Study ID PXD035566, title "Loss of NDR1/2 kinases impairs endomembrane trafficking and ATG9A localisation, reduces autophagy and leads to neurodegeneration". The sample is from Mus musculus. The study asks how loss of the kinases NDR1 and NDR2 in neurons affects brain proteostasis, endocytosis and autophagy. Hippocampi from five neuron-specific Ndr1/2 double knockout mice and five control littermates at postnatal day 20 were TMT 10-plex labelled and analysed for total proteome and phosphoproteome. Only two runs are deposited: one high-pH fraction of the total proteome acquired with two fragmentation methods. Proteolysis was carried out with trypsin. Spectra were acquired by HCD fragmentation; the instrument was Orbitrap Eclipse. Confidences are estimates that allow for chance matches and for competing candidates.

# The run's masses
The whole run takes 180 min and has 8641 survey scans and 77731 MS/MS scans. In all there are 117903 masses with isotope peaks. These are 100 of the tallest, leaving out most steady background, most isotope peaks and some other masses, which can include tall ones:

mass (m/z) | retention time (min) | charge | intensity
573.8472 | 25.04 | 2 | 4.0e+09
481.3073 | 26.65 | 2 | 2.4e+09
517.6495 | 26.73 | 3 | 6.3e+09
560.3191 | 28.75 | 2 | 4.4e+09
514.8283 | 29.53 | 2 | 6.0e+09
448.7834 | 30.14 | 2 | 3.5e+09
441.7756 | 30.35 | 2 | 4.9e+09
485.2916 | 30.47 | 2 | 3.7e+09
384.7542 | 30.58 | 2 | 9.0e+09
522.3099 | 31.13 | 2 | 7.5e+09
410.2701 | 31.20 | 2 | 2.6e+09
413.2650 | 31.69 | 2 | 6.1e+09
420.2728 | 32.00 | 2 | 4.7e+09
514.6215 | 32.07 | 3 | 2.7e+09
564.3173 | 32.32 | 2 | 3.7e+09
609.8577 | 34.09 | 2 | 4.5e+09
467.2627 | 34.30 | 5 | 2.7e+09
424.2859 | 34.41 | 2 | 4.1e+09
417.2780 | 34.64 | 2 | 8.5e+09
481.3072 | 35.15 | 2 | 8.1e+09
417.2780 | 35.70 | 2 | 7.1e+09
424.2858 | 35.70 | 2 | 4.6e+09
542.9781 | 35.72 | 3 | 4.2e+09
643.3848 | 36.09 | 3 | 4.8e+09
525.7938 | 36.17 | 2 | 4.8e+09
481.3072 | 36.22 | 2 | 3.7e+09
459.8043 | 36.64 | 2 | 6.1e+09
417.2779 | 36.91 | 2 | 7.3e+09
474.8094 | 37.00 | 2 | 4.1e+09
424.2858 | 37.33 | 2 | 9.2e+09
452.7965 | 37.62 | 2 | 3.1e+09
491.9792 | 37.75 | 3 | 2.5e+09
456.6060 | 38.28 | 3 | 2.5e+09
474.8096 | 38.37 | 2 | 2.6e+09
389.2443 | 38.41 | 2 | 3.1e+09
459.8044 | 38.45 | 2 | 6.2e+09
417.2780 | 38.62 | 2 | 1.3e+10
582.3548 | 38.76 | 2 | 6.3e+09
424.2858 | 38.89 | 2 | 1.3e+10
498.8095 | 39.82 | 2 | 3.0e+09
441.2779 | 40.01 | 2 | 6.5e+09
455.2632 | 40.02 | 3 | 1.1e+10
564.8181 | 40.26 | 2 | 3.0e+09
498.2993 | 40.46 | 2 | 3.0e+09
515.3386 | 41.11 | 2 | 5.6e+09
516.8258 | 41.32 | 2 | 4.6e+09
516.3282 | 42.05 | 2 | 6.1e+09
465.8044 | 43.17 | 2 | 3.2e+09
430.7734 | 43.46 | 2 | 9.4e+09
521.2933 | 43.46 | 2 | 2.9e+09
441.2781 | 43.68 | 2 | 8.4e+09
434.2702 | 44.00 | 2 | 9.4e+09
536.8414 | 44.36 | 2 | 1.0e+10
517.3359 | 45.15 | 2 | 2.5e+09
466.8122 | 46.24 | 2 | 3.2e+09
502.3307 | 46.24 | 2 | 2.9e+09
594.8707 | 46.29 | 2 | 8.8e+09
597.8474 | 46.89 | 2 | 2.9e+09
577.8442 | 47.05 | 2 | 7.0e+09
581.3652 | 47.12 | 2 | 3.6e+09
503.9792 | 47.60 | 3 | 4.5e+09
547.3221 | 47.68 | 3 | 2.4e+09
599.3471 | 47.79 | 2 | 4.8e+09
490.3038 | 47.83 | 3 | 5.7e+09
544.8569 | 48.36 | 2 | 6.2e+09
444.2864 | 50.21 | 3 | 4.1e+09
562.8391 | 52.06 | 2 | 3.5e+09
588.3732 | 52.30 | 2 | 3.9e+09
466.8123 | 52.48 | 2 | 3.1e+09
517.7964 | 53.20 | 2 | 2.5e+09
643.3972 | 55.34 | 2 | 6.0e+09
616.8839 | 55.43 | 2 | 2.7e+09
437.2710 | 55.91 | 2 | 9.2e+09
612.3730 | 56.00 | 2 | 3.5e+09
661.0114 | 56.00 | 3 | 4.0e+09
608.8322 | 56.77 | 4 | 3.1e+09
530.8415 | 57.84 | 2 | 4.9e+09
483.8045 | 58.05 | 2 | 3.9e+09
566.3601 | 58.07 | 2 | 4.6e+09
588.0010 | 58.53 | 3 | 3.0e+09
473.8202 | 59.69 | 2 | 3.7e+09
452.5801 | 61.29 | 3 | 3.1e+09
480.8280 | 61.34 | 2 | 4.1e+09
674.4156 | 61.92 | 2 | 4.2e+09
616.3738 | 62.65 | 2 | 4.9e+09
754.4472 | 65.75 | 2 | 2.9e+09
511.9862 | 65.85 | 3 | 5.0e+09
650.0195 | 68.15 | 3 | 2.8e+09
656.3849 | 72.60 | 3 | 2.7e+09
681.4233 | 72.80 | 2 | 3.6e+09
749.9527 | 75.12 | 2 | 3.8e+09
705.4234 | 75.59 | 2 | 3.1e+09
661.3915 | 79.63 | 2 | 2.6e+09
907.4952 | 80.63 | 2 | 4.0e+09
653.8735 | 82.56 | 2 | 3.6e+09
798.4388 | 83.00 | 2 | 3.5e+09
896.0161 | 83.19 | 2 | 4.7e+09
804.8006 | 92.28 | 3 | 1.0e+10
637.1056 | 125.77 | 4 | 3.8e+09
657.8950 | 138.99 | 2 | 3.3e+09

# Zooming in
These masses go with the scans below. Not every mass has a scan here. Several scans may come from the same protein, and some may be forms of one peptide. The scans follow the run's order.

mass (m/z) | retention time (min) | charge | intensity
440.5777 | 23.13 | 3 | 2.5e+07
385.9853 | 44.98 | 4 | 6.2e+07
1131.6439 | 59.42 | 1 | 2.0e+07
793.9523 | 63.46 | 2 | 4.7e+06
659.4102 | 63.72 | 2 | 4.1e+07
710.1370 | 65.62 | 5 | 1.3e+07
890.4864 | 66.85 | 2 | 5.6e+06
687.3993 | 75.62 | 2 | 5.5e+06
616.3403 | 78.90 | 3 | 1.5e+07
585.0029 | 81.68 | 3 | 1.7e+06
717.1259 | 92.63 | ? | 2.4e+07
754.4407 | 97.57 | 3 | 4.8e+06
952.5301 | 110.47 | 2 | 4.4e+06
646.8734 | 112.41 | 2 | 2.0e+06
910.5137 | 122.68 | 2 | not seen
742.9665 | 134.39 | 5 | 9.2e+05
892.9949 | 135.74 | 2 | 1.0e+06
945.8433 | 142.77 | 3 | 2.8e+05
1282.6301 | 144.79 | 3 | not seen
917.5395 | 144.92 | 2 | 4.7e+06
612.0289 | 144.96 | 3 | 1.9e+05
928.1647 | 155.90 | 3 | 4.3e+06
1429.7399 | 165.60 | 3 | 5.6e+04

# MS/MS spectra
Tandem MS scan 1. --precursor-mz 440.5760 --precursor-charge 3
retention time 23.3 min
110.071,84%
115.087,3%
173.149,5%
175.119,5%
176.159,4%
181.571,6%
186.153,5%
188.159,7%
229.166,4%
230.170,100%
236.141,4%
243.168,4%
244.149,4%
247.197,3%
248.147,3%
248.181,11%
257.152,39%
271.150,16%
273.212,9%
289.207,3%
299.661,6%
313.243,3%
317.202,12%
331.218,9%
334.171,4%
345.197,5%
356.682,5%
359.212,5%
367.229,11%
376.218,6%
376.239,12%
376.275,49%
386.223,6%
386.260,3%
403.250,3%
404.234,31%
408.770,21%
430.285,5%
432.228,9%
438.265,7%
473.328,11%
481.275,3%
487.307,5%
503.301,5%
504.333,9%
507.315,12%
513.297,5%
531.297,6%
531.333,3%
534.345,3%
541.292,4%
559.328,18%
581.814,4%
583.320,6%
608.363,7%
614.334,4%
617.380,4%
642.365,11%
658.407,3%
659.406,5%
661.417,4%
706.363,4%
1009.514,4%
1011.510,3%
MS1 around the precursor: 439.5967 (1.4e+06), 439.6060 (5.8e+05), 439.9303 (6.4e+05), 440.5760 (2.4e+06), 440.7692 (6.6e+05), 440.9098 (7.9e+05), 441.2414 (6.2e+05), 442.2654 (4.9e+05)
Fragment assignments: 376.275: y1 +K[TMT6plex], 507.315: y2 +M, 608.363: y3 +T, 317.202: b1 +[TMT6plex]-S, 404.234: b2 +S, 541.292: b3 +H, 271.150: b3 2+, 299.661: b4 2+ +G, 356.682: b5 2+ +N, 386.223: b2-H2O, 289.207: a1, 376.239: a2, 513.297: a3, 110.071: immonium H, 230.170: tag ion
Matches:
  [TMT6plex]-SSHGNTMK[TMT6plex] 0.99
Source protein: 5'-nucleotidase domain-containing protein 3 (Nt5dc3, Q3UHB1)

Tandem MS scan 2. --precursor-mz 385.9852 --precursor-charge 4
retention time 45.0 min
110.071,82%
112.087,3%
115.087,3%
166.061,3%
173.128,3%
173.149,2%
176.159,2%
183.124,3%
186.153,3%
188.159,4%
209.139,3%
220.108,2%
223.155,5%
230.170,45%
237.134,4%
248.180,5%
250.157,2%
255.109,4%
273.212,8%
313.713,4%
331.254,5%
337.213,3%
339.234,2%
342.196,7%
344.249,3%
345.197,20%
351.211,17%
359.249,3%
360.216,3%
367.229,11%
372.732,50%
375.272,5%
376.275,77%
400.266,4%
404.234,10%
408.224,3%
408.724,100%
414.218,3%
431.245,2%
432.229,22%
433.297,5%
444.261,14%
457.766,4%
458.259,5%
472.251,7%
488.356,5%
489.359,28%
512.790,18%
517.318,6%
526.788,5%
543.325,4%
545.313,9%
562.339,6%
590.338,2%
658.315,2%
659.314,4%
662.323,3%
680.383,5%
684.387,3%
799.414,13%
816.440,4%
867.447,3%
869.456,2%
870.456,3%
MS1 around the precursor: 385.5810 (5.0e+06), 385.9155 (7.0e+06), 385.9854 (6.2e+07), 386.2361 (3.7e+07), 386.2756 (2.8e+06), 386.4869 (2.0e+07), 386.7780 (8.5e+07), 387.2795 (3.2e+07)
Fragment assignments: 376.275: y1 +K[TMT6plex], 489.359: y2 +I, 313.713: y3 2+ +H, 345.197: b1 +[TMT6plex]-D, 432.229: b2 +S, 545.313: b3 +I, 351.211: b4 2+ +R, 816.440: b5 +D, 408.724: b5 2+, 458.259: b6 2+ +V, 526.788: b7 2+ +H, 359.249: y1-NH3, 414.218: b2-H2O, 684.387: b4-NH3, 799.414: b5-NH3, 404.234: a2, 517.318: a3, 209.139: VH-CO internal, 237.134: VH internal, 472.251: SIRD internal, 110.071: immonium H, 112.087: immonium R-NH3, 230.170: tag ion
Matches:
  [TMT6plex]-DSIRDVHIK[TMT6plex] 0.99
Source protein: 5'-nucleotidase domain-containing protein 3 (Nt5dc3, Q3UHB1)

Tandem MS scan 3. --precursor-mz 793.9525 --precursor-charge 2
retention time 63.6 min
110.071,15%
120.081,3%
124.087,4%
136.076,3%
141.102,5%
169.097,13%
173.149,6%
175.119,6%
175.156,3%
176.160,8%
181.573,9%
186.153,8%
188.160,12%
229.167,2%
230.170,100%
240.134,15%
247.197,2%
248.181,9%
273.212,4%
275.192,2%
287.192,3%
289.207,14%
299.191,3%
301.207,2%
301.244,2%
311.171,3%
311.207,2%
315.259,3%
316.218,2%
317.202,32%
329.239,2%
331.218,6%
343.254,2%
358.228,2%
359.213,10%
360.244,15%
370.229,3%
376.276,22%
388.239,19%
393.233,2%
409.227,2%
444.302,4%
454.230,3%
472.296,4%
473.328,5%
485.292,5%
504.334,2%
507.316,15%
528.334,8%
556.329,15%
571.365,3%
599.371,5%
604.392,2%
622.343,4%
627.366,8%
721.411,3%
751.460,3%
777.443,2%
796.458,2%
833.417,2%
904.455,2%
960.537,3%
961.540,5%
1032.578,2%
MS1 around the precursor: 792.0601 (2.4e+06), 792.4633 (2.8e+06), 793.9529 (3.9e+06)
Fragment assignments: 376.276: y1 +K[TMT6plex], 507.316: y2 +M, 622.343: y3 +D, 721.411: y4 +V, 960.537: y7 +PAA, 317.202: b1 +[TMT6plex]-S, 388.239: b2 +A, 485.292: b3 +P, 556.329: b4 +A, 627.366: b5 +A, 370.229: b2-H2O, 777.443: b7-H2O, 289.207: a1, 360.244: a2, 528.334: a4, 599.371: a5, 240.134: APA internal, 311.171: APAA internal, 454.230: PAAVD internal, 230.170: tag ion
Matches:
  [TMT6plex]-SAPAAPAAVDMK[TMT6plex] 0.99
Source protein: 5'-nucleotidase domain-containing protein 3 (Nt5dc3, Q3UHB1)

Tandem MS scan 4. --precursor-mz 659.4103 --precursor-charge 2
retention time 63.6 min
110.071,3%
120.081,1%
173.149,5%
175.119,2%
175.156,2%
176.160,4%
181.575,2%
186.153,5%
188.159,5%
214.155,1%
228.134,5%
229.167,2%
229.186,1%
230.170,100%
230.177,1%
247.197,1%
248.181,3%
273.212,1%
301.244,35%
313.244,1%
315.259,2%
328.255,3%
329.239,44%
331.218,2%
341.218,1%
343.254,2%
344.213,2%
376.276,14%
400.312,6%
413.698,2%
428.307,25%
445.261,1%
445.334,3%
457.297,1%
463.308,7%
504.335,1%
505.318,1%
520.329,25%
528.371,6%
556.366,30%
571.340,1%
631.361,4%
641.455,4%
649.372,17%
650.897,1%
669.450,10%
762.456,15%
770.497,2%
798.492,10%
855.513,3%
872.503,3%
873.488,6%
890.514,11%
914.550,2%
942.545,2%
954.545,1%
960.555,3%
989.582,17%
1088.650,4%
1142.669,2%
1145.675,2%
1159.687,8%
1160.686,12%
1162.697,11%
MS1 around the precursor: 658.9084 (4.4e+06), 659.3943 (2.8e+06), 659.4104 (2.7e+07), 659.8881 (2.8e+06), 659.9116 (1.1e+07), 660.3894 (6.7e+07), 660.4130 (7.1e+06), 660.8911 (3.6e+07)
Fragment assignments: 376.276: y1 +K[TMT6plex], 463.308: y2 +S, 520.329: y3 +G, 649.372: y4 +E, 762.456: y5 +L, 890.514: y6 +Q, 989.582: y7 +V, 329.239: b1 +[TMT6plex]-V, 428.307: b2 +V, 556.366: b3 +Q, 669.450: b4 +L, 798.492: b5 +E, 855.513: b6 +G, 942.545: b7 +S, 631.361: y4-H2O, 872.503: y6-H2O, 873.488: y6-NH3, 301.244: a1, 400.312: a2, 528.371: a3, 641.455: a4, 770.497: a5, 914.550: a7, 650.897: precursor-NH3 2+, 228.134: VQ internal, 341.218: VQL internal, 230.170: tag ion
Matches:
  [TMT6plex]-VVQLEGSK[TMT6plex] 0.99
Source protein: 6-phosphogluconate dehydrogenase, decarboxylating (Pgd, Q9DCD0)

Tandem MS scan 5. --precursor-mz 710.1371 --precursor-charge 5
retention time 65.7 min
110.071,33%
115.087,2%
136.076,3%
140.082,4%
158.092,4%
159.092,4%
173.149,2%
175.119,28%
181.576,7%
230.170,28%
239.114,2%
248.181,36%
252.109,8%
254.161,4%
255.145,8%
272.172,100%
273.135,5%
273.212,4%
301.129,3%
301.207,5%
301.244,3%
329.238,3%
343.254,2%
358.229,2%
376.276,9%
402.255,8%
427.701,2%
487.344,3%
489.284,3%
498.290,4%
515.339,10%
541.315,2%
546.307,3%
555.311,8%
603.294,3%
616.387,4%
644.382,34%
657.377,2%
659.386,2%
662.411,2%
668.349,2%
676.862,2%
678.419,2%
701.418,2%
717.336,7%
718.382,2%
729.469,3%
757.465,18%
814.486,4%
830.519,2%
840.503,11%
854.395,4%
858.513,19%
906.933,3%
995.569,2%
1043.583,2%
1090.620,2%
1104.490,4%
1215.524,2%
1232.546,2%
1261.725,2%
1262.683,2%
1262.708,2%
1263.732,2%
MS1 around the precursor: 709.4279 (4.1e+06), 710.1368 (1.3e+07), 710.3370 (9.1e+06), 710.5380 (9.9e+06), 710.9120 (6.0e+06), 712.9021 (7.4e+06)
Fragment assignments: -
Matches: unidentified

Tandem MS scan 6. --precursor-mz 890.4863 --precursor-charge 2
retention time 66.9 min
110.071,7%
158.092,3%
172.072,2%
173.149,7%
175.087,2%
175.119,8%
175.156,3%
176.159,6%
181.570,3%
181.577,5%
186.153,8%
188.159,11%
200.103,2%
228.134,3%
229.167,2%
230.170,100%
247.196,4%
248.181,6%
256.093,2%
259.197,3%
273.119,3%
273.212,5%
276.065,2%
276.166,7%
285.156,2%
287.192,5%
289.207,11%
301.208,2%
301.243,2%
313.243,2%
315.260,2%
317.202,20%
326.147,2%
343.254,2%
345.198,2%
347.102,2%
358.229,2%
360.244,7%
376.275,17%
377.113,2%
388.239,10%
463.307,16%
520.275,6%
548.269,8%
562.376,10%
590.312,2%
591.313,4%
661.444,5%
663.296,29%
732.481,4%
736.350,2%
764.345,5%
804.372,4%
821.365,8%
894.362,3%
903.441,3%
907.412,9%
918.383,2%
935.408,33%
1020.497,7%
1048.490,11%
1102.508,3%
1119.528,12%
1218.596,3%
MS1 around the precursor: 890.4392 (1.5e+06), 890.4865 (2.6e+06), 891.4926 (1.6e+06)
Fragment assignments: 376.275: y1 +K[TMT6plex], 463.307: y2 +S, 562.376: y3 +V, 661.444: y4 +V, 732.481: y5 +A, 317.202: b1 +[TMT6plex]-S, 388.239: b2 +A, 548.269: b3 +C[Carbamidomethyl], 663.296: b4 +D, 764.345: b5 +T, 821.365: b6 +G, 935.408: b7 +N, 1048.490: b8 +L, 1119.528: b9 +A, 1218.596: b10 +V, 918.383: b7-NH3, 1102.508: b9-NH3, 289.207: a1, 360.244: a2, 520.275: a3, 736.350: a5, 907.412: a7, 1020.497: a8, 172.072: GN internal, 228.134: NL internal, 273.119: TGN internal, 276.065: C[Carbamidomethyl]D internal, 285.156: GNL internal, 347.102: AC[Carbamidomethyl]D internal, 377.113: C[Carbamidomethyl]DT internal, 230.170: tag ion
Matches:
  [TMT6plex]-SAC[Carbamidomethyl]DTGNLAVVSK[TMT6plex] 0.99
Source protein: Transcriptional repressor NF-X1 (Nfx1, B1AY10)

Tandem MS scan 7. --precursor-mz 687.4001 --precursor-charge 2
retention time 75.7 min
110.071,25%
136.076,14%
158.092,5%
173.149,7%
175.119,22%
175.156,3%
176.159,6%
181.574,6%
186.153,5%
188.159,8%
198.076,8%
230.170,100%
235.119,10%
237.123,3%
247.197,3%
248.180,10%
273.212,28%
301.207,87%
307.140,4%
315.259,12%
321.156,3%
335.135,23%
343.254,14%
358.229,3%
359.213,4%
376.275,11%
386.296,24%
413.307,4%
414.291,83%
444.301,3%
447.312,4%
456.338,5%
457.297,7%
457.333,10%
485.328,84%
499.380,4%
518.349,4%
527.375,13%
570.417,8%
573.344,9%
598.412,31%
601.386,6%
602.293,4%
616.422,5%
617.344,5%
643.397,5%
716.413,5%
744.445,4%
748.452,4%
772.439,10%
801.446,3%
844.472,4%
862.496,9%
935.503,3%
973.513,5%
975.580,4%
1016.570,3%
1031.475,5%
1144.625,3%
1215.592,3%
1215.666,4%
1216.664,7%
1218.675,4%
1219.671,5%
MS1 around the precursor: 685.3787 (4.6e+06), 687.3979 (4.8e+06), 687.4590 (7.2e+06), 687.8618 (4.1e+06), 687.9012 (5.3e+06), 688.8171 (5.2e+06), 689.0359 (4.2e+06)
Fragment assignments: 175.119: y1 +R, 1016.570: y9, 358.229: b1 +[TMT6plex]-Q, 617.344: b4 +GTT, 716.413: b5 +V, 844.472: b6 +Q, 973.513: b7 +E, 158.092: y1-NH3, 230.170: tag ion
Matches:
  [TMT6plex]-QGTTVQELLR 0.90
Source protein: Serine/threonine-protein kinase ULK3 (Ulk3, Q3U3Q1)

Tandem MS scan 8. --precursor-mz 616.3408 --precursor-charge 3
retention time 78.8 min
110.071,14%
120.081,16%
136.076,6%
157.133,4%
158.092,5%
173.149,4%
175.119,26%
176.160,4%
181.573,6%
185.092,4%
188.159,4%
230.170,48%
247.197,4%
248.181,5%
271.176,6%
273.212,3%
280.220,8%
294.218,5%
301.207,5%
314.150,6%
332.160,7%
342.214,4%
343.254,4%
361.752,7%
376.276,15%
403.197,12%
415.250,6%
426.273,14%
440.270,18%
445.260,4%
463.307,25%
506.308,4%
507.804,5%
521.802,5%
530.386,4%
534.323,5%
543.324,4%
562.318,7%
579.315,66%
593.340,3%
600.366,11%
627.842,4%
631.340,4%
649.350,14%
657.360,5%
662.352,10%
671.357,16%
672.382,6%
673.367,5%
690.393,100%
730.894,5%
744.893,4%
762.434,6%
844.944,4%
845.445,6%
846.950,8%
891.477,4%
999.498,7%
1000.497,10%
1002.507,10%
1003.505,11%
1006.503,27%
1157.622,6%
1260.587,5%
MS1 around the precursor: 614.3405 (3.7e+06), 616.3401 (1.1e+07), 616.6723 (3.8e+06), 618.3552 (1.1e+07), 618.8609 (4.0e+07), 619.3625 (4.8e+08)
Fragment assignments: 175.119: y1 +R, 506.308: y4 +FAI, 593.340: y5 +S, 690.393: y6 +P, 1260.587: y10, 294.218: b1 2+ +[TMT6plex]-K[TMT6plex], 440.270: b3 2+ +YE, 521.802: b4 2+ +Y, 1157.622: b5 +D, 579.315: b5 2+, 627.842: b6 2+ +P, 671.357: b7 2+ +S, 744.893: b8 2+ +F, 158.092: y1-NH3, 271.176: y2-NH3, 342.214: y3-NH3, 672.382: y6-H2O, 673.367: y6-NH3, 662.352: b7-H2O 2+, 185.092: PS internal, 314.150: PSF-H2O internal, 332.160: PSF internal, 403.197: PSFA internal, 120.081: immonium F, 136.076: immonium Y, 230.170: tag ion
Matches:
  [TMT6plex]-K[TMT6plex]YEYDPSFAIR 0.99
Source protein: 5'-nucleotidase domain-containing protein 3 (Nt5dc3, Q3UHB1)

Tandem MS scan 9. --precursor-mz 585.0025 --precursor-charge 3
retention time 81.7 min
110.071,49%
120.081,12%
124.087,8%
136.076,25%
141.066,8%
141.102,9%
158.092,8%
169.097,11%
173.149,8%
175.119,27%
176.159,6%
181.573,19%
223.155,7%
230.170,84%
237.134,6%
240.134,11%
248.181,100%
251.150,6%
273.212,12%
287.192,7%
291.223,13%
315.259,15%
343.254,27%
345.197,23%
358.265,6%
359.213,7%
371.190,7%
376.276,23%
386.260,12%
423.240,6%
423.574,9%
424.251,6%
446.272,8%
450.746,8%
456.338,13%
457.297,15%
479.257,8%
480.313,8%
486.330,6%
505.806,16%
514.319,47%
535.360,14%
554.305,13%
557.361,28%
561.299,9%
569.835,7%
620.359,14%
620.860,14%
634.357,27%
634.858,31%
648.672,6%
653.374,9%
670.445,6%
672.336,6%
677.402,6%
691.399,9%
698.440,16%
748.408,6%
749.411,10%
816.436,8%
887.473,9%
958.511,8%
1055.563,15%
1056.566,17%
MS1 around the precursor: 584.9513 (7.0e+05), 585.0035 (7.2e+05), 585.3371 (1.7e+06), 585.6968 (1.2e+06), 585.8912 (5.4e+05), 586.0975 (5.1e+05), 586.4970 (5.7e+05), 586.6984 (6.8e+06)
Fragment assignments: 175.119: y1 +R, 554.305: y4 +HIE, 653.374: y5 +V, 816.436: y6 +Y, 887.473: y7 +A, 958.511: y8 +A, 1055.563: y9 +P, 287.192: b1 +[TMT6plex]-G, 386.260: b2 +V, 457.297: b3 +A, 514.319: b4 +G, 698.440: b6 +AI, 158.092: y1-NH3, 358.265: a2, 670.445: a6, 240.134: PAA internal, 110.071: immonium H, 136.076: immonium Y, 230.170: tag ion, 1056.566: y9 M+1
Matches:
  [TMT6plex]-GVAGAIPAAYVHIER 0.99
Source protein: CDP-diacylglycerol--glycerol-3-phosphate 3-phosphatidyltransferase, mitochondrial (Pgs1, Q8BHF7)

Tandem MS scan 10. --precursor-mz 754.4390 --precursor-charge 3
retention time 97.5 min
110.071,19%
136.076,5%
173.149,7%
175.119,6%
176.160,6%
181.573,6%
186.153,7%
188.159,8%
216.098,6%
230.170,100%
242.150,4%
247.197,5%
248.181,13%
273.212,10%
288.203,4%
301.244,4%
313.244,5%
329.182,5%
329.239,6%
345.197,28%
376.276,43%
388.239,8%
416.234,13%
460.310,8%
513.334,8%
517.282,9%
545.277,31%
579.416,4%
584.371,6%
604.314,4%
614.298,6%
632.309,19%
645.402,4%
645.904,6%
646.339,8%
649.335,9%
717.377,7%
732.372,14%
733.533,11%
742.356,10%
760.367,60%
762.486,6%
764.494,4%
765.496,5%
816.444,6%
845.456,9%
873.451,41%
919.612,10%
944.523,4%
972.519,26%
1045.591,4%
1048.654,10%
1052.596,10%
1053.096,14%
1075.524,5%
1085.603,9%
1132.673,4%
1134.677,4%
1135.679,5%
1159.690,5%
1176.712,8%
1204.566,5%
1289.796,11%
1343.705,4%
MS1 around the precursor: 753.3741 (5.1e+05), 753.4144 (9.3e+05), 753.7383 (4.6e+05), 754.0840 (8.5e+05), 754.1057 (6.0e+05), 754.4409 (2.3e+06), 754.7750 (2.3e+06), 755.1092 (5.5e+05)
Fragment assignments: 376.276: y1 +K[TMT6plex], 733.533: y2 +K[TMT6plex], 919.612: y3 +W, 460.310: y3 2+, 1048.654: y4 +E, 1176.712: y5 +Q, 1289.796: y6 +L, 645.402: y6 2+, 345.197: b1 +[TMT6plex]-D, 416.234: b2 +A, 545.277: b3 +E, 632.309: b4 +S, 760.367: b5 +Q, 873.451: b6 +L, 972.519: b7 +V, 1085.603: b8 +L, 1159.690: y5-NH3, 614.298: b4-H2O, 742.356: b5-H2O, 388.239: a2, 517.282: a3, 604.314: a4, 732.372: a5, 845.456: a6, 944.523: a7, 216.098: SQ internal, 242.150: QL internal, 329.182: SQL internal, 230.170: tag ion, 645.904: y6 2+ M+1
Matches:
  [TMT6plex]-DAESQLVLQEWK[TMT6plex]K[TMT6plex] 0.99
Source protein: 5'-nucleotidase domain-containing protein 3 (Nt5dc3, Q3UHB1)

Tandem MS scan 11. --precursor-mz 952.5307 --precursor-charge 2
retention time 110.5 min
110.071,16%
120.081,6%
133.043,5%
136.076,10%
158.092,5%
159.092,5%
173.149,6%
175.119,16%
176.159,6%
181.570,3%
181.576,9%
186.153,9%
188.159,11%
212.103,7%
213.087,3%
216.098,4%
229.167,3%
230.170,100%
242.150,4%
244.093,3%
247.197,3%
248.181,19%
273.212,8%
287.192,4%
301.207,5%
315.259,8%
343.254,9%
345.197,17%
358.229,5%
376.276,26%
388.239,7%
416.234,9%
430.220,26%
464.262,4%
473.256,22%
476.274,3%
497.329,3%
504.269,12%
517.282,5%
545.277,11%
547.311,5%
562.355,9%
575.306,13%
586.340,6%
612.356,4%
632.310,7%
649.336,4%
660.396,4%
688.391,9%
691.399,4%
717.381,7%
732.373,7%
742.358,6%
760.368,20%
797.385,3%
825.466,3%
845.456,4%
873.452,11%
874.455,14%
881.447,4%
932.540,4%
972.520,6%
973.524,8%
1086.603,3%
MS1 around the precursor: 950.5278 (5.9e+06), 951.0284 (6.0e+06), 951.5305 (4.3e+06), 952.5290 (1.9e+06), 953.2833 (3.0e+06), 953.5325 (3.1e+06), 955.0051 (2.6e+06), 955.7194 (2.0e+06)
Relative to scan 10, the neutral mass is about 357.25 Da lighter. Recurring here: that scan's b1, b2, b3, b4, b5, b6, b7 and y1. Moved by the same mass: scan 10's y3 to 562.355 (y2 here), y4 to 691.399 (y3 here), y6 to 932.540 (y5 here).
Fragment assignments: 376.276: y1 +K[TMT6plex], 562.355: y2 +W, 691.399: y3 +E, 932.540: y5 +LQ, 345.197: b1 +[TMT6plex]-D, 416.234: b2 +A, 545.277: b3 +E, 632.310: b4 +S, 760.368: b5 +Q, 873.452: b6 +L, 972.520: b7 +V, 742.358: b5-H2O, 388.239: a2, 517.282: a3, 732.373: a5, 845.456: a6, 159.092: immonium W, 230.170: tag ion
Matches:
  [TMT6plex]-DAESQLVLQEWK[TMT6plex] 0.99
Source protein: 5'-nucleotidase domain-containing protein 3 (Nt5dc3, Q3UHB1)

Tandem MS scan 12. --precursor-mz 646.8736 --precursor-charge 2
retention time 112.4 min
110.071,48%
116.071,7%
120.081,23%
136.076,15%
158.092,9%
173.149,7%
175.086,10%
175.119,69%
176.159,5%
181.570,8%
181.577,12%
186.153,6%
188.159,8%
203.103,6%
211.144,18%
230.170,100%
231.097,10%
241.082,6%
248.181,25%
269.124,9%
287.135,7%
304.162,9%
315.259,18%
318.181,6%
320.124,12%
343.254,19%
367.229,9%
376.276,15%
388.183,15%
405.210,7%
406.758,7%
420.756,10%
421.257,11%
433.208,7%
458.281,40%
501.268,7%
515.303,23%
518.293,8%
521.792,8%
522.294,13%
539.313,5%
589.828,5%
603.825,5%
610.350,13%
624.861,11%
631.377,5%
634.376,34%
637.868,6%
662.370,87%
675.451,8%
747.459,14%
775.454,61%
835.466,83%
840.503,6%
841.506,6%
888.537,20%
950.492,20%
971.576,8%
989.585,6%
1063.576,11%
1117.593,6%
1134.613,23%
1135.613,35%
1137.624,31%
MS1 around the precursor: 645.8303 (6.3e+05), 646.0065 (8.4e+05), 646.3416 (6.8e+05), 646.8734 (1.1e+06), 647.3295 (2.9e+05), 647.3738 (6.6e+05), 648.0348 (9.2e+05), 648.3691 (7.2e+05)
Fragment assignments: 175.119: y1 +R, 304.162: y2 +E, 405.210: y3 +T, 518.293: y4 +L, 631.377: y5 +I, 835.466: y7 +GF, 950.492: y8 +D, 343.254: b1 +[TMT6plex]-L, 458.281: b2 +D, 515.303: b3 +G, 662.370: b4 +F, 775.454: b5 +I, 888.537: b6 +L, 989.585: b7 +T, 158.092: y1-NH3, 287.135: y2-NH3, 388.183: y3-NH3, 501.268: y4-NH3, 971.576: b7-H2O, 315.259: a1, 634.376: a4, 747.459: a5, 637.868: precursor-H2O 2+, 203.103: TE-CO internal, 231.097: TE internal, 318.181: GFI internal, 320.124: DGF internal, 433.208: DGFI internal, 120.081: immonium F, 230.170: tag ion
Matches:
  [TMT6plex]-LDGFILTER 0.99
Source protein: Serine/threonine-protein kinase ULK3 (Ulk3, Q3U3Q1)

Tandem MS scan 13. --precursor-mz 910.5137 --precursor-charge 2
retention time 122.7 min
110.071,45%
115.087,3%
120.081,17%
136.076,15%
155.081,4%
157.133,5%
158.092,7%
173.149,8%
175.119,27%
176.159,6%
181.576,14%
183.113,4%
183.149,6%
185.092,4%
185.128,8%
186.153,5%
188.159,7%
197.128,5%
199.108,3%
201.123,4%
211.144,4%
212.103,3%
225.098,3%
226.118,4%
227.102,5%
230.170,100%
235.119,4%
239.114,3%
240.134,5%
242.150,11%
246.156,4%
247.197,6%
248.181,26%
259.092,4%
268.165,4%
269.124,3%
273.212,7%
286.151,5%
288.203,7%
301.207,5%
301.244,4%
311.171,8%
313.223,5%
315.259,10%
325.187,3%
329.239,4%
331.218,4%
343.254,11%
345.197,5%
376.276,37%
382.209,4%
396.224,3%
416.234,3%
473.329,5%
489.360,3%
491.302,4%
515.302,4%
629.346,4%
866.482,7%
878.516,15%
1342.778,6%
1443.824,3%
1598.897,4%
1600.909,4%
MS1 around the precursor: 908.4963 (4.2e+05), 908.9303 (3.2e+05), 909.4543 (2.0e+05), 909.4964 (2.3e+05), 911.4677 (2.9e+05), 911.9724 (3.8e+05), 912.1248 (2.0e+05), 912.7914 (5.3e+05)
Fragment assignments: -
Matches: unidentified

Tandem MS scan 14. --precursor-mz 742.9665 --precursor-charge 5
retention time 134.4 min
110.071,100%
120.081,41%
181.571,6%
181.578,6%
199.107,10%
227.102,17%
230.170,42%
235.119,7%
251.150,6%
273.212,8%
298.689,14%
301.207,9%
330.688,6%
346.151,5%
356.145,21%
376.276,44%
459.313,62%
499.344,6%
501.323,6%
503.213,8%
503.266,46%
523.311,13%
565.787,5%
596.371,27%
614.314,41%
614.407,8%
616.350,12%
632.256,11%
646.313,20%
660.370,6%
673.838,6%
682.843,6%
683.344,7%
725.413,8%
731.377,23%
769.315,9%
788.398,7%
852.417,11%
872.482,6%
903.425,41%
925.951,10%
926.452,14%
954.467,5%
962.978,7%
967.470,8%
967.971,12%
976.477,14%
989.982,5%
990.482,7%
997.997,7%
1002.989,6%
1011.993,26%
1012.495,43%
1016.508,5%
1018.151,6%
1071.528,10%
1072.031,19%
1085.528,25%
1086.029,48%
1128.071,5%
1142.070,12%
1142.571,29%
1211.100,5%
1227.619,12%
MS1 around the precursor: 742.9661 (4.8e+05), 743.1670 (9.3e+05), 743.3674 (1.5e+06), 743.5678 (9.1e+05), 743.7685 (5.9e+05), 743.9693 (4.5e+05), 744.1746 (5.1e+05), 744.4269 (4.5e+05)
Fragment assignments: 376.276: y1 +K[TMT6plex], 523.311: y2 +M[Oxidation], 660.370: y3 +H, 330.688: y3 2+, 646.313: y8 2+, 301.207: b1 +[TMT6plex]-A, 503.266: b3 +SD, 616.350: b4 +L, 731.377: b5 +D, 788.398: b6 +G, 903.425: b7 +D, 1016.508: b8 +L, 852.417: b14 2+, 925.951: b15 2+ +F, 976.477: b16 2+ +T, 1011.993: b17 2+ +A, 1085.528: b18 2+ +F, 1142.070: b19 2+ +L, 459.313: y2-CH4SO, 596.371: y3-CH4SO, 298.689: y3-CH4SO 2+, 725.413: y4-CH4SO, 872.482: y5-CH4SO, 1227.619: y8-CH4SO, 614.314: y8-CH4SO 2+, 967.470: b16-H2O 2+, 1002.989: b17-H2O 2+, 273.212: a1, 199.107: PE-CO internal, 227.102: PE internal, 235.119: HP internal, 251.150: LH internal, 356.145: PEE internal, 503.213: PEEF internal, 632.256: PEEFE internal, 769.315: PEEFEH internal, 110.071: immonium H, 120.081: immonium F, 230.170: tag ion, 926.452: b15 2+ M+1, 967.971: b16-H2O 2+ M+1, 1012.495: b17 2+ M+1, 1086.029: b18 2+ M+1, 1142.571: b19 2+ M+1
Matches:
  [TMT6plex]-ASDLDGDLTATREEFTAFLHPEEFEHM[Oxidation]K[TMT6plex] 0.99
Source protein: Reticulocalbin-1 (Rcn1, Q05186)

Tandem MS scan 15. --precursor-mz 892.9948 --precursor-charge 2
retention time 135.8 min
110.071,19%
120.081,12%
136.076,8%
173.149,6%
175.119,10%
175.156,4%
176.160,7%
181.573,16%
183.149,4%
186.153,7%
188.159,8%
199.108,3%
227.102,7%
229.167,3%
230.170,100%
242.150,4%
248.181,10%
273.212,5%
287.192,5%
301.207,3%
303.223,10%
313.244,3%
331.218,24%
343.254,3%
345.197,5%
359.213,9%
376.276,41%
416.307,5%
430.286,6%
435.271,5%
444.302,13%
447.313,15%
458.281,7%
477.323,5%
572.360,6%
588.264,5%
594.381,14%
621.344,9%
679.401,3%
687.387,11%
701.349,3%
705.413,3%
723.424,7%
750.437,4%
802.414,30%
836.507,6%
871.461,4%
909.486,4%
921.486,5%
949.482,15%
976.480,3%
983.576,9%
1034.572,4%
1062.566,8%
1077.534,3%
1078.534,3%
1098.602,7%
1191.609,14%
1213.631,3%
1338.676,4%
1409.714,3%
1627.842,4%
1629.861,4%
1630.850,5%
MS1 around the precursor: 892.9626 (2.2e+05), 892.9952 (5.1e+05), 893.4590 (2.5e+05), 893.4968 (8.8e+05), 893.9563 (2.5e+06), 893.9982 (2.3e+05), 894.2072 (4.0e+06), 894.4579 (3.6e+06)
Fragment assignments: 376.276: y1 +K[TMT6plex], 447.313: y2 +A, 594.381: y3 +F, 723.424: y4 +E, 836.507: y5 +L, 983.576: y6 +F, 1098.602: y7 +D, 1213.631: y8 +D, 331.218: b1 +[TMT6plex]-T, 444.302: b2 +L, 572.360: b3 +Q, 687.387: b4 +D, 802.414: b5 +D, 949.482: b6 +F, 1062.566: b7 +L, 1191.609: b8 +E, 1338.676: b9 +F, 1409.714: b10 +A, 430.286: y2-NH3, 705.413: y4-H2O, 303.223: a1, 416.307: a2, 921.486: a6, 1034.572: a7, 242.150: LQ internal, 120.081: immonium F, 230.170: tag ion
Matches:
  [TMT6plex]-TLQDDFLEFAK[TMT6plex] 0.99
Source protein: Protein SERAC1 (Serac1, Q3U213)

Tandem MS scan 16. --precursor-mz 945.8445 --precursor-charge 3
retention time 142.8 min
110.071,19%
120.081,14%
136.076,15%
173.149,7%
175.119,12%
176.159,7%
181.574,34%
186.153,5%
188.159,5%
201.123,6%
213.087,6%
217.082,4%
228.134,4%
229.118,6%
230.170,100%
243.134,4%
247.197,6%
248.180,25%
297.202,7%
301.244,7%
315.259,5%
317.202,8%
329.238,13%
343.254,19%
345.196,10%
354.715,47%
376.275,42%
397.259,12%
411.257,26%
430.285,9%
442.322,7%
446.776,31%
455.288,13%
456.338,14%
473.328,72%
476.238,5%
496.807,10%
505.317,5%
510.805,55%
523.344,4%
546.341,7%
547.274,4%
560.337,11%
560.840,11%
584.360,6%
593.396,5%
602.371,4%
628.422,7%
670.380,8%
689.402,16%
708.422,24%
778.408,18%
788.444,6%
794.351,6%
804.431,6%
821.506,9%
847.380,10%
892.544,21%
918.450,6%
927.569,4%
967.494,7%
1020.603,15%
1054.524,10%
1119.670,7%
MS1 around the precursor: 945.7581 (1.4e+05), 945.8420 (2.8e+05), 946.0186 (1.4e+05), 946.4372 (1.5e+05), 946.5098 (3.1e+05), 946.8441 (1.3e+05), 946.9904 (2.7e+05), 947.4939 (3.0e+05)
Fragment assignments: 376.275: y1 +K[TMT6plex], 473.328: y2 +P, 602.371: y3 +E, 689.402: y4 +S, 804.431: y5 +D, 967.494: y6 +Y, 1054.524: y7 +S, 343.254: b1 +[TMT6plex]-I, 456.338: b2 +I, 593.396: b3 +H, 297.202: b3 2+, 708.422: b4 +D, 354.715: b4 2+, 821.506: b5 +L, 411.257: b5 2+, 892.544: b6 +A, 446.776: b6 2+, 1020.603: b7 +Q, 510.805: b7 2+, 1119.670: b8 +V, 560.337: b8 2+, 670.380: b10 2+ +YG, 584.360: y3-H2O, 315.259: a1, 201.123: SI internal, 217.082: ES internal, 228.134: QV internal, 229.118: DL internal, 243.134: LE internal, 110.071: immonium H, 136.076: immonium Y, 230.170: tag ion, 560.840: b8 2+ M+1
Matches:
  [TMT6plex]-IIHDLAQVYGLESISYDSEPK[TMT6plex] 0.99
Source protein: Transcriptional repressor NF-X1 (Nfx1, B1AY10)

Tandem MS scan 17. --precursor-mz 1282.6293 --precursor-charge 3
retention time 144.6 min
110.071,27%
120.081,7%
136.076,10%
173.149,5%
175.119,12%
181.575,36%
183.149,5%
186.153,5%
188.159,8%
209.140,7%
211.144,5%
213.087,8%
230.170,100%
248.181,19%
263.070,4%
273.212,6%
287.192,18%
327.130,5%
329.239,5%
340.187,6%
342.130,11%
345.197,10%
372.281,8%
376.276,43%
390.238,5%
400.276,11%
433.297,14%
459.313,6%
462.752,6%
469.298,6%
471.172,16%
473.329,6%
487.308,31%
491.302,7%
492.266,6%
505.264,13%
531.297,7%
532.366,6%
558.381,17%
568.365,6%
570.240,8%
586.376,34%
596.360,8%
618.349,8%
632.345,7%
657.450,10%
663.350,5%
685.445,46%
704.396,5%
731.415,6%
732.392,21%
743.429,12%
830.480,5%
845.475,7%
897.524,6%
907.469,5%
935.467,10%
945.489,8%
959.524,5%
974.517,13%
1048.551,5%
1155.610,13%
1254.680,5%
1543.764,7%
Fragment assignments: 376.276: y1 +K[TMT6plex], 433.297: y2 +G, 596.360: y3 +Y, 743.429: y4 +F, 945.489: y6 +SD, 1543.764: y11, 287.192: b1 +[TMT6plex]-G, 400.276: b2 +L, 487.308: b3 +S, 586.376: b4 +V, 685.445: b5 +V, 897.524: b7 +PD, 1155.610: b9 +EE, 1254.680: b10 +V, 469.298: b3-H2O, 568.365: b4-H2O, 372.281: a2, 459.313: a3, 558.381: a4, 657.450: a5, 183.149: PL-CO internal, 211.144: PL internal, 213.087: PD internal, 263.070: DM[Oxidation] internal, 340.187: PLE internal, 342.130: PDE internal, 471.172: PDEE internal, 570.240: PDEEV internal, 110.071: immonium H, 120.081: immonium F, 136.076: immonium Y, 230.170: tag ion
Matches:
  [TMT6plex]-GLSVVPDEEVIDM[Oxidation]YEGSHVPLEQMSDFYGK[TMT6plex] as its M+1 isotope 0.75
  [TMT6plex]-GLSVVPDEEVIDMYEGSHVPLEQM[Oxidation]SDFYGK[TMT6plex] as its M+1 isotope 0.10
Too few site-determining ions to place the modification firmly.
Source protein: 5'-nucleotidase domain-containing protein 3 (Nt5dc3, Q3UHB1)

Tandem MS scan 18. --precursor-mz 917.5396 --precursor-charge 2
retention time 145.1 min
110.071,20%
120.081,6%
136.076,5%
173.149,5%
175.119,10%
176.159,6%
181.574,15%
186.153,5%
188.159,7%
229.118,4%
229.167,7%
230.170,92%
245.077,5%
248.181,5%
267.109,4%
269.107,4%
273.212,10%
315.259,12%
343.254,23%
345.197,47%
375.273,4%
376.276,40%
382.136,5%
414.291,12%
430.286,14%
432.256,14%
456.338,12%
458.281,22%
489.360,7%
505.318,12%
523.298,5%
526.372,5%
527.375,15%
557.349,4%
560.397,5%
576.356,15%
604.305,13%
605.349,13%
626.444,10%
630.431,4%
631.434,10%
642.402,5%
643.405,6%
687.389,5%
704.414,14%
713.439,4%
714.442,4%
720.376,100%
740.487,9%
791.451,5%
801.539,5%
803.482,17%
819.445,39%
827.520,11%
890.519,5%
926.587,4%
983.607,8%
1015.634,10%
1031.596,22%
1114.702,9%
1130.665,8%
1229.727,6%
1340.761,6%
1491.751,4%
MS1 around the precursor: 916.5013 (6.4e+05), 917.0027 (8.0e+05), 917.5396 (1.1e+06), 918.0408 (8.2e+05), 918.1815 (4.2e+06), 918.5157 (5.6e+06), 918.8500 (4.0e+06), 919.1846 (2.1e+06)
Fragment assignments: 376.276: y1 +K[TMT6plex], 505.318: y2 +E, 576.356: y3 +A, 704.414: y4 +Q, 803.482: y5 +V, 1015.634: y7 +VI, 1114.702: y8 +V, 1229.727: y9 +D, 345.197: b1 +[TMT6plex]-D, 458.281: b2 +L, 605.349: b3 +F, 720.376: b4 +D, 819.445: b5 +V, 1031.596: b7 +VI, 1130.665: b8 +V, 687.389: y4-NH3, 430.286: a2, 791.451: a5, 120.081: immonium F, 230.170: tag ion
Matches:
  [TMT6plex]-DLFDVVIVQAEK[TMT6plex] 0.99
Source protein: 5'-nucleotidase domain-containing protein 3 (Nt5dc3, Q3UHB1)

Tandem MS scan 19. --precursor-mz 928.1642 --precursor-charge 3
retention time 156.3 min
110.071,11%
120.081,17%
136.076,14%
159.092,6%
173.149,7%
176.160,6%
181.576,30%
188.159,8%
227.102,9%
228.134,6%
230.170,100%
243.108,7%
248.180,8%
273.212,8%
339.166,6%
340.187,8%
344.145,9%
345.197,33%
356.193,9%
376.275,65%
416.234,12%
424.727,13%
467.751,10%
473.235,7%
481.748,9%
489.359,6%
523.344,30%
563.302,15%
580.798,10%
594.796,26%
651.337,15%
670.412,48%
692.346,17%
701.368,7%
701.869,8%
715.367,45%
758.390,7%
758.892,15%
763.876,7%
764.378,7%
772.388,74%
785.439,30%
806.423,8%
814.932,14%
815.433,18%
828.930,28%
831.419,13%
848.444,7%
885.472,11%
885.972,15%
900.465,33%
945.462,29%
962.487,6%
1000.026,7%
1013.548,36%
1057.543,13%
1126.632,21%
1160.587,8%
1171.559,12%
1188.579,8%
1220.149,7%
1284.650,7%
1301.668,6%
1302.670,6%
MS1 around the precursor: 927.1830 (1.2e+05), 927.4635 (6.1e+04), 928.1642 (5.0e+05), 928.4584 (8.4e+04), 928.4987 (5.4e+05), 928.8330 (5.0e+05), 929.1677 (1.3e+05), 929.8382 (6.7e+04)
Fragment assignments: 376.275: y1 +K[TMT6plex], 523.344: y2 +F, 670.412: y3 +F, 785.439: y4 +D, 900.465: y5 +D, 1013.548: y6 +L, 1126.632: y7 +L, 345.197: b1 +[TMT6plex]-D, 416.234: b2 +A, 563.302: b3 +F, 692.346: b4 +E, 848.444: b5 +R, 424.727: b5 2+, 962.487: b6 +N, 481.748: b6 2+, 1188.579: b8 +PE, 594.796: b8 2+, 1301.668: b9 +L, 651.337: b9 2+, 715.367: b10 2+ +Q, 772.388: b11 2+ +N, 828.930: b12 2+ +L, 885.472: b13 2+ +L, 831.419: b5-NH3, 945.462: b6-NH3, 473.235: b6-NH3 2+, 1171.559: b8-NH3, 1284.650: b9-NH3, 763.876: b11-NH3 2+, 1160.587: a8, 227.102: PE internal, 228.134: NL internal, 243.108: QN internal, 340.187: PEL internal, 344.145: LDD internal, 356.193: LQN internal, 120.081: immonium F, 230.170: tag ion, 764.378: b11-NH3 2+ M+1, 885.972: b13 2+ M+1, 1302.670: b9 M+1
Matches:
  [TMT6plex]-DAFERNPELQNLLLDDFFK[TMT6plex] 0.99
Source protein: 6-phosphogluconate dehydrogenase, decarboxylating (Pgd, Q9DCD0)

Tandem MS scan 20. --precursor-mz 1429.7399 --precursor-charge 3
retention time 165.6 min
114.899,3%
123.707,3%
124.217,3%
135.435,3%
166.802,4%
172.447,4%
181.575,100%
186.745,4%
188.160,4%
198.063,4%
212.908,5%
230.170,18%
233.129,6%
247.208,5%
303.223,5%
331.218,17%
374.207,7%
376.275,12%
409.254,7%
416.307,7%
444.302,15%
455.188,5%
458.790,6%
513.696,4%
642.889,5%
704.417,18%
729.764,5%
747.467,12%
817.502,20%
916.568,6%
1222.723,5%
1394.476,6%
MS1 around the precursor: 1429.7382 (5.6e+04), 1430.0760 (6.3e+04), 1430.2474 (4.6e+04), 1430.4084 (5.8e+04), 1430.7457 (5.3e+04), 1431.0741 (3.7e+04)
Fragment assignments: -
Matches: unassigned

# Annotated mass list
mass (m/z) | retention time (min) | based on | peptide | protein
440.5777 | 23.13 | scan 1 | [TMT6plex]-SSHGNTMK[TMT6plex] | Nt5dc3
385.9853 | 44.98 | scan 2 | [TMT6plex]-DSIRDVHIK[TMT6plex] | Nt5dc3
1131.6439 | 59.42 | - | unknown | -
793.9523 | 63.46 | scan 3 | [TMT6plex]-SAPAAPAAVDMK[TMT6plex] | Nt5dc3
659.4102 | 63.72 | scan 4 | [TMT6plex]-VVQLEGSK[TMT6plex] | Pgd
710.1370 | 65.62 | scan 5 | unknown | -
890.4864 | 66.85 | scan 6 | [TMT6plex]-SAC[Carbamidomethyl]DTGNLAVVSK[TMT6plex] | Nfx1
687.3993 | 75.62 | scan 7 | [TMT6plex]-QGTTVQELLR | Ulk3
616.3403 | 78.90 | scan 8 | [TMT6plex]-K[TMT6plex]YEYDPSFAIR | Nt5dc3
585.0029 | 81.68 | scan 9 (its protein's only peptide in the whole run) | [TMT6plex]-GVAGAIPAAYVHIER | Pgs1 (rests on one peptide)
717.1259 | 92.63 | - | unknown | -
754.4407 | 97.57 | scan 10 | [TMT6plex]-DAESQLVLQEWK[TMT6plex]K[TMT6plex] | Nt5dc3
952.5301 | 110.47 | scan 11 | [TMT6plex]-DAESQLVLQEWK[TMT6plex] | Nt5dc3
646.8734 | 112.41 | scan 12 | [TMT6plex]-LDGFILTER | Ulk3
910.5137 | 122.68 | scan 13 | unknown | -
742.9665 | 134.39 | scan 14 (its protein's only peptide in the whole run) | [TMT6plex]-ASDLDGDLTATREEFTAFLHPEEFEHM[Oxidation]K[TMT6plex] | Rcn1 (rests on one peptide)
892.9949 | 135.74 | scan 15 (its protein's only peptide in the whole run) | [TMT6plex]-TLQDDFLEFAK[TMT6plex] | Serac1 (rests on one peptide)
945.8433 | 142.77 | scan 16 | [TMT6plex]-IIHDLAQVYGLESISYDSEPK[TMT6plex] | Nfx1
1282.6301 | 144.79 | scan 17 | [TMT6plex]-GLSVVPDEEVIDM[Oxidation]YEGSHVPLEQMSDFYGK[TMT6plex] as its M+1 isotope (site uncertain) | Nt5dc3
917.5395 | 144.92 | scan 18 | [TMT6plex]-DLFDVVIVQAEK[TMT6plex] | Nt5dc3
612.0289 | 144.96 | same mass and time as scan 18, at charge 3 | [TMT6plex]-DLFDVVIVQAEK[TMT6plex] | Nt5dc3
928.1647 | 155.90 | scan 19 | [TMT6plex]-DAFERNPELQNLLLDDFFK[TMT6plex] | Pgd
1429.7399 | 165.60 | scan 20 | unknown | -

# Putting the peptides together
- Scans 1, 2, 3, 8, 10, 11, 17 and 18: 8 peptides of 5'-nucleotidase domain-containing protein 3 (Nt5dc3, Q3UHB1). These scans cover residues 41-52, 136-146, 174-211, 250-258, 318-329 and 445-457 of its 546 residues.
- Scans 4 and 19: 2 peptides of 6-phosphogluconate dehydrogenase, decarboxylating (Pgd, Q9DCD0). These scans cover residues 309-316 and 378-396 of its 483 residues.
- Scans 6 and 16: 2 peptides of Transcriptional repressor NF-X1 (Nfx1, B1AY10). These scans cover residues 287-299 and 1027-1047 of its 1114 residues.
- Scans 7 and 12: 2 peptides of Serine/threonine-protein kinase ULK3 (Ulk3, Q3U3Q1). These scans cover residues 11-19 and 358-367 of its 472 residues.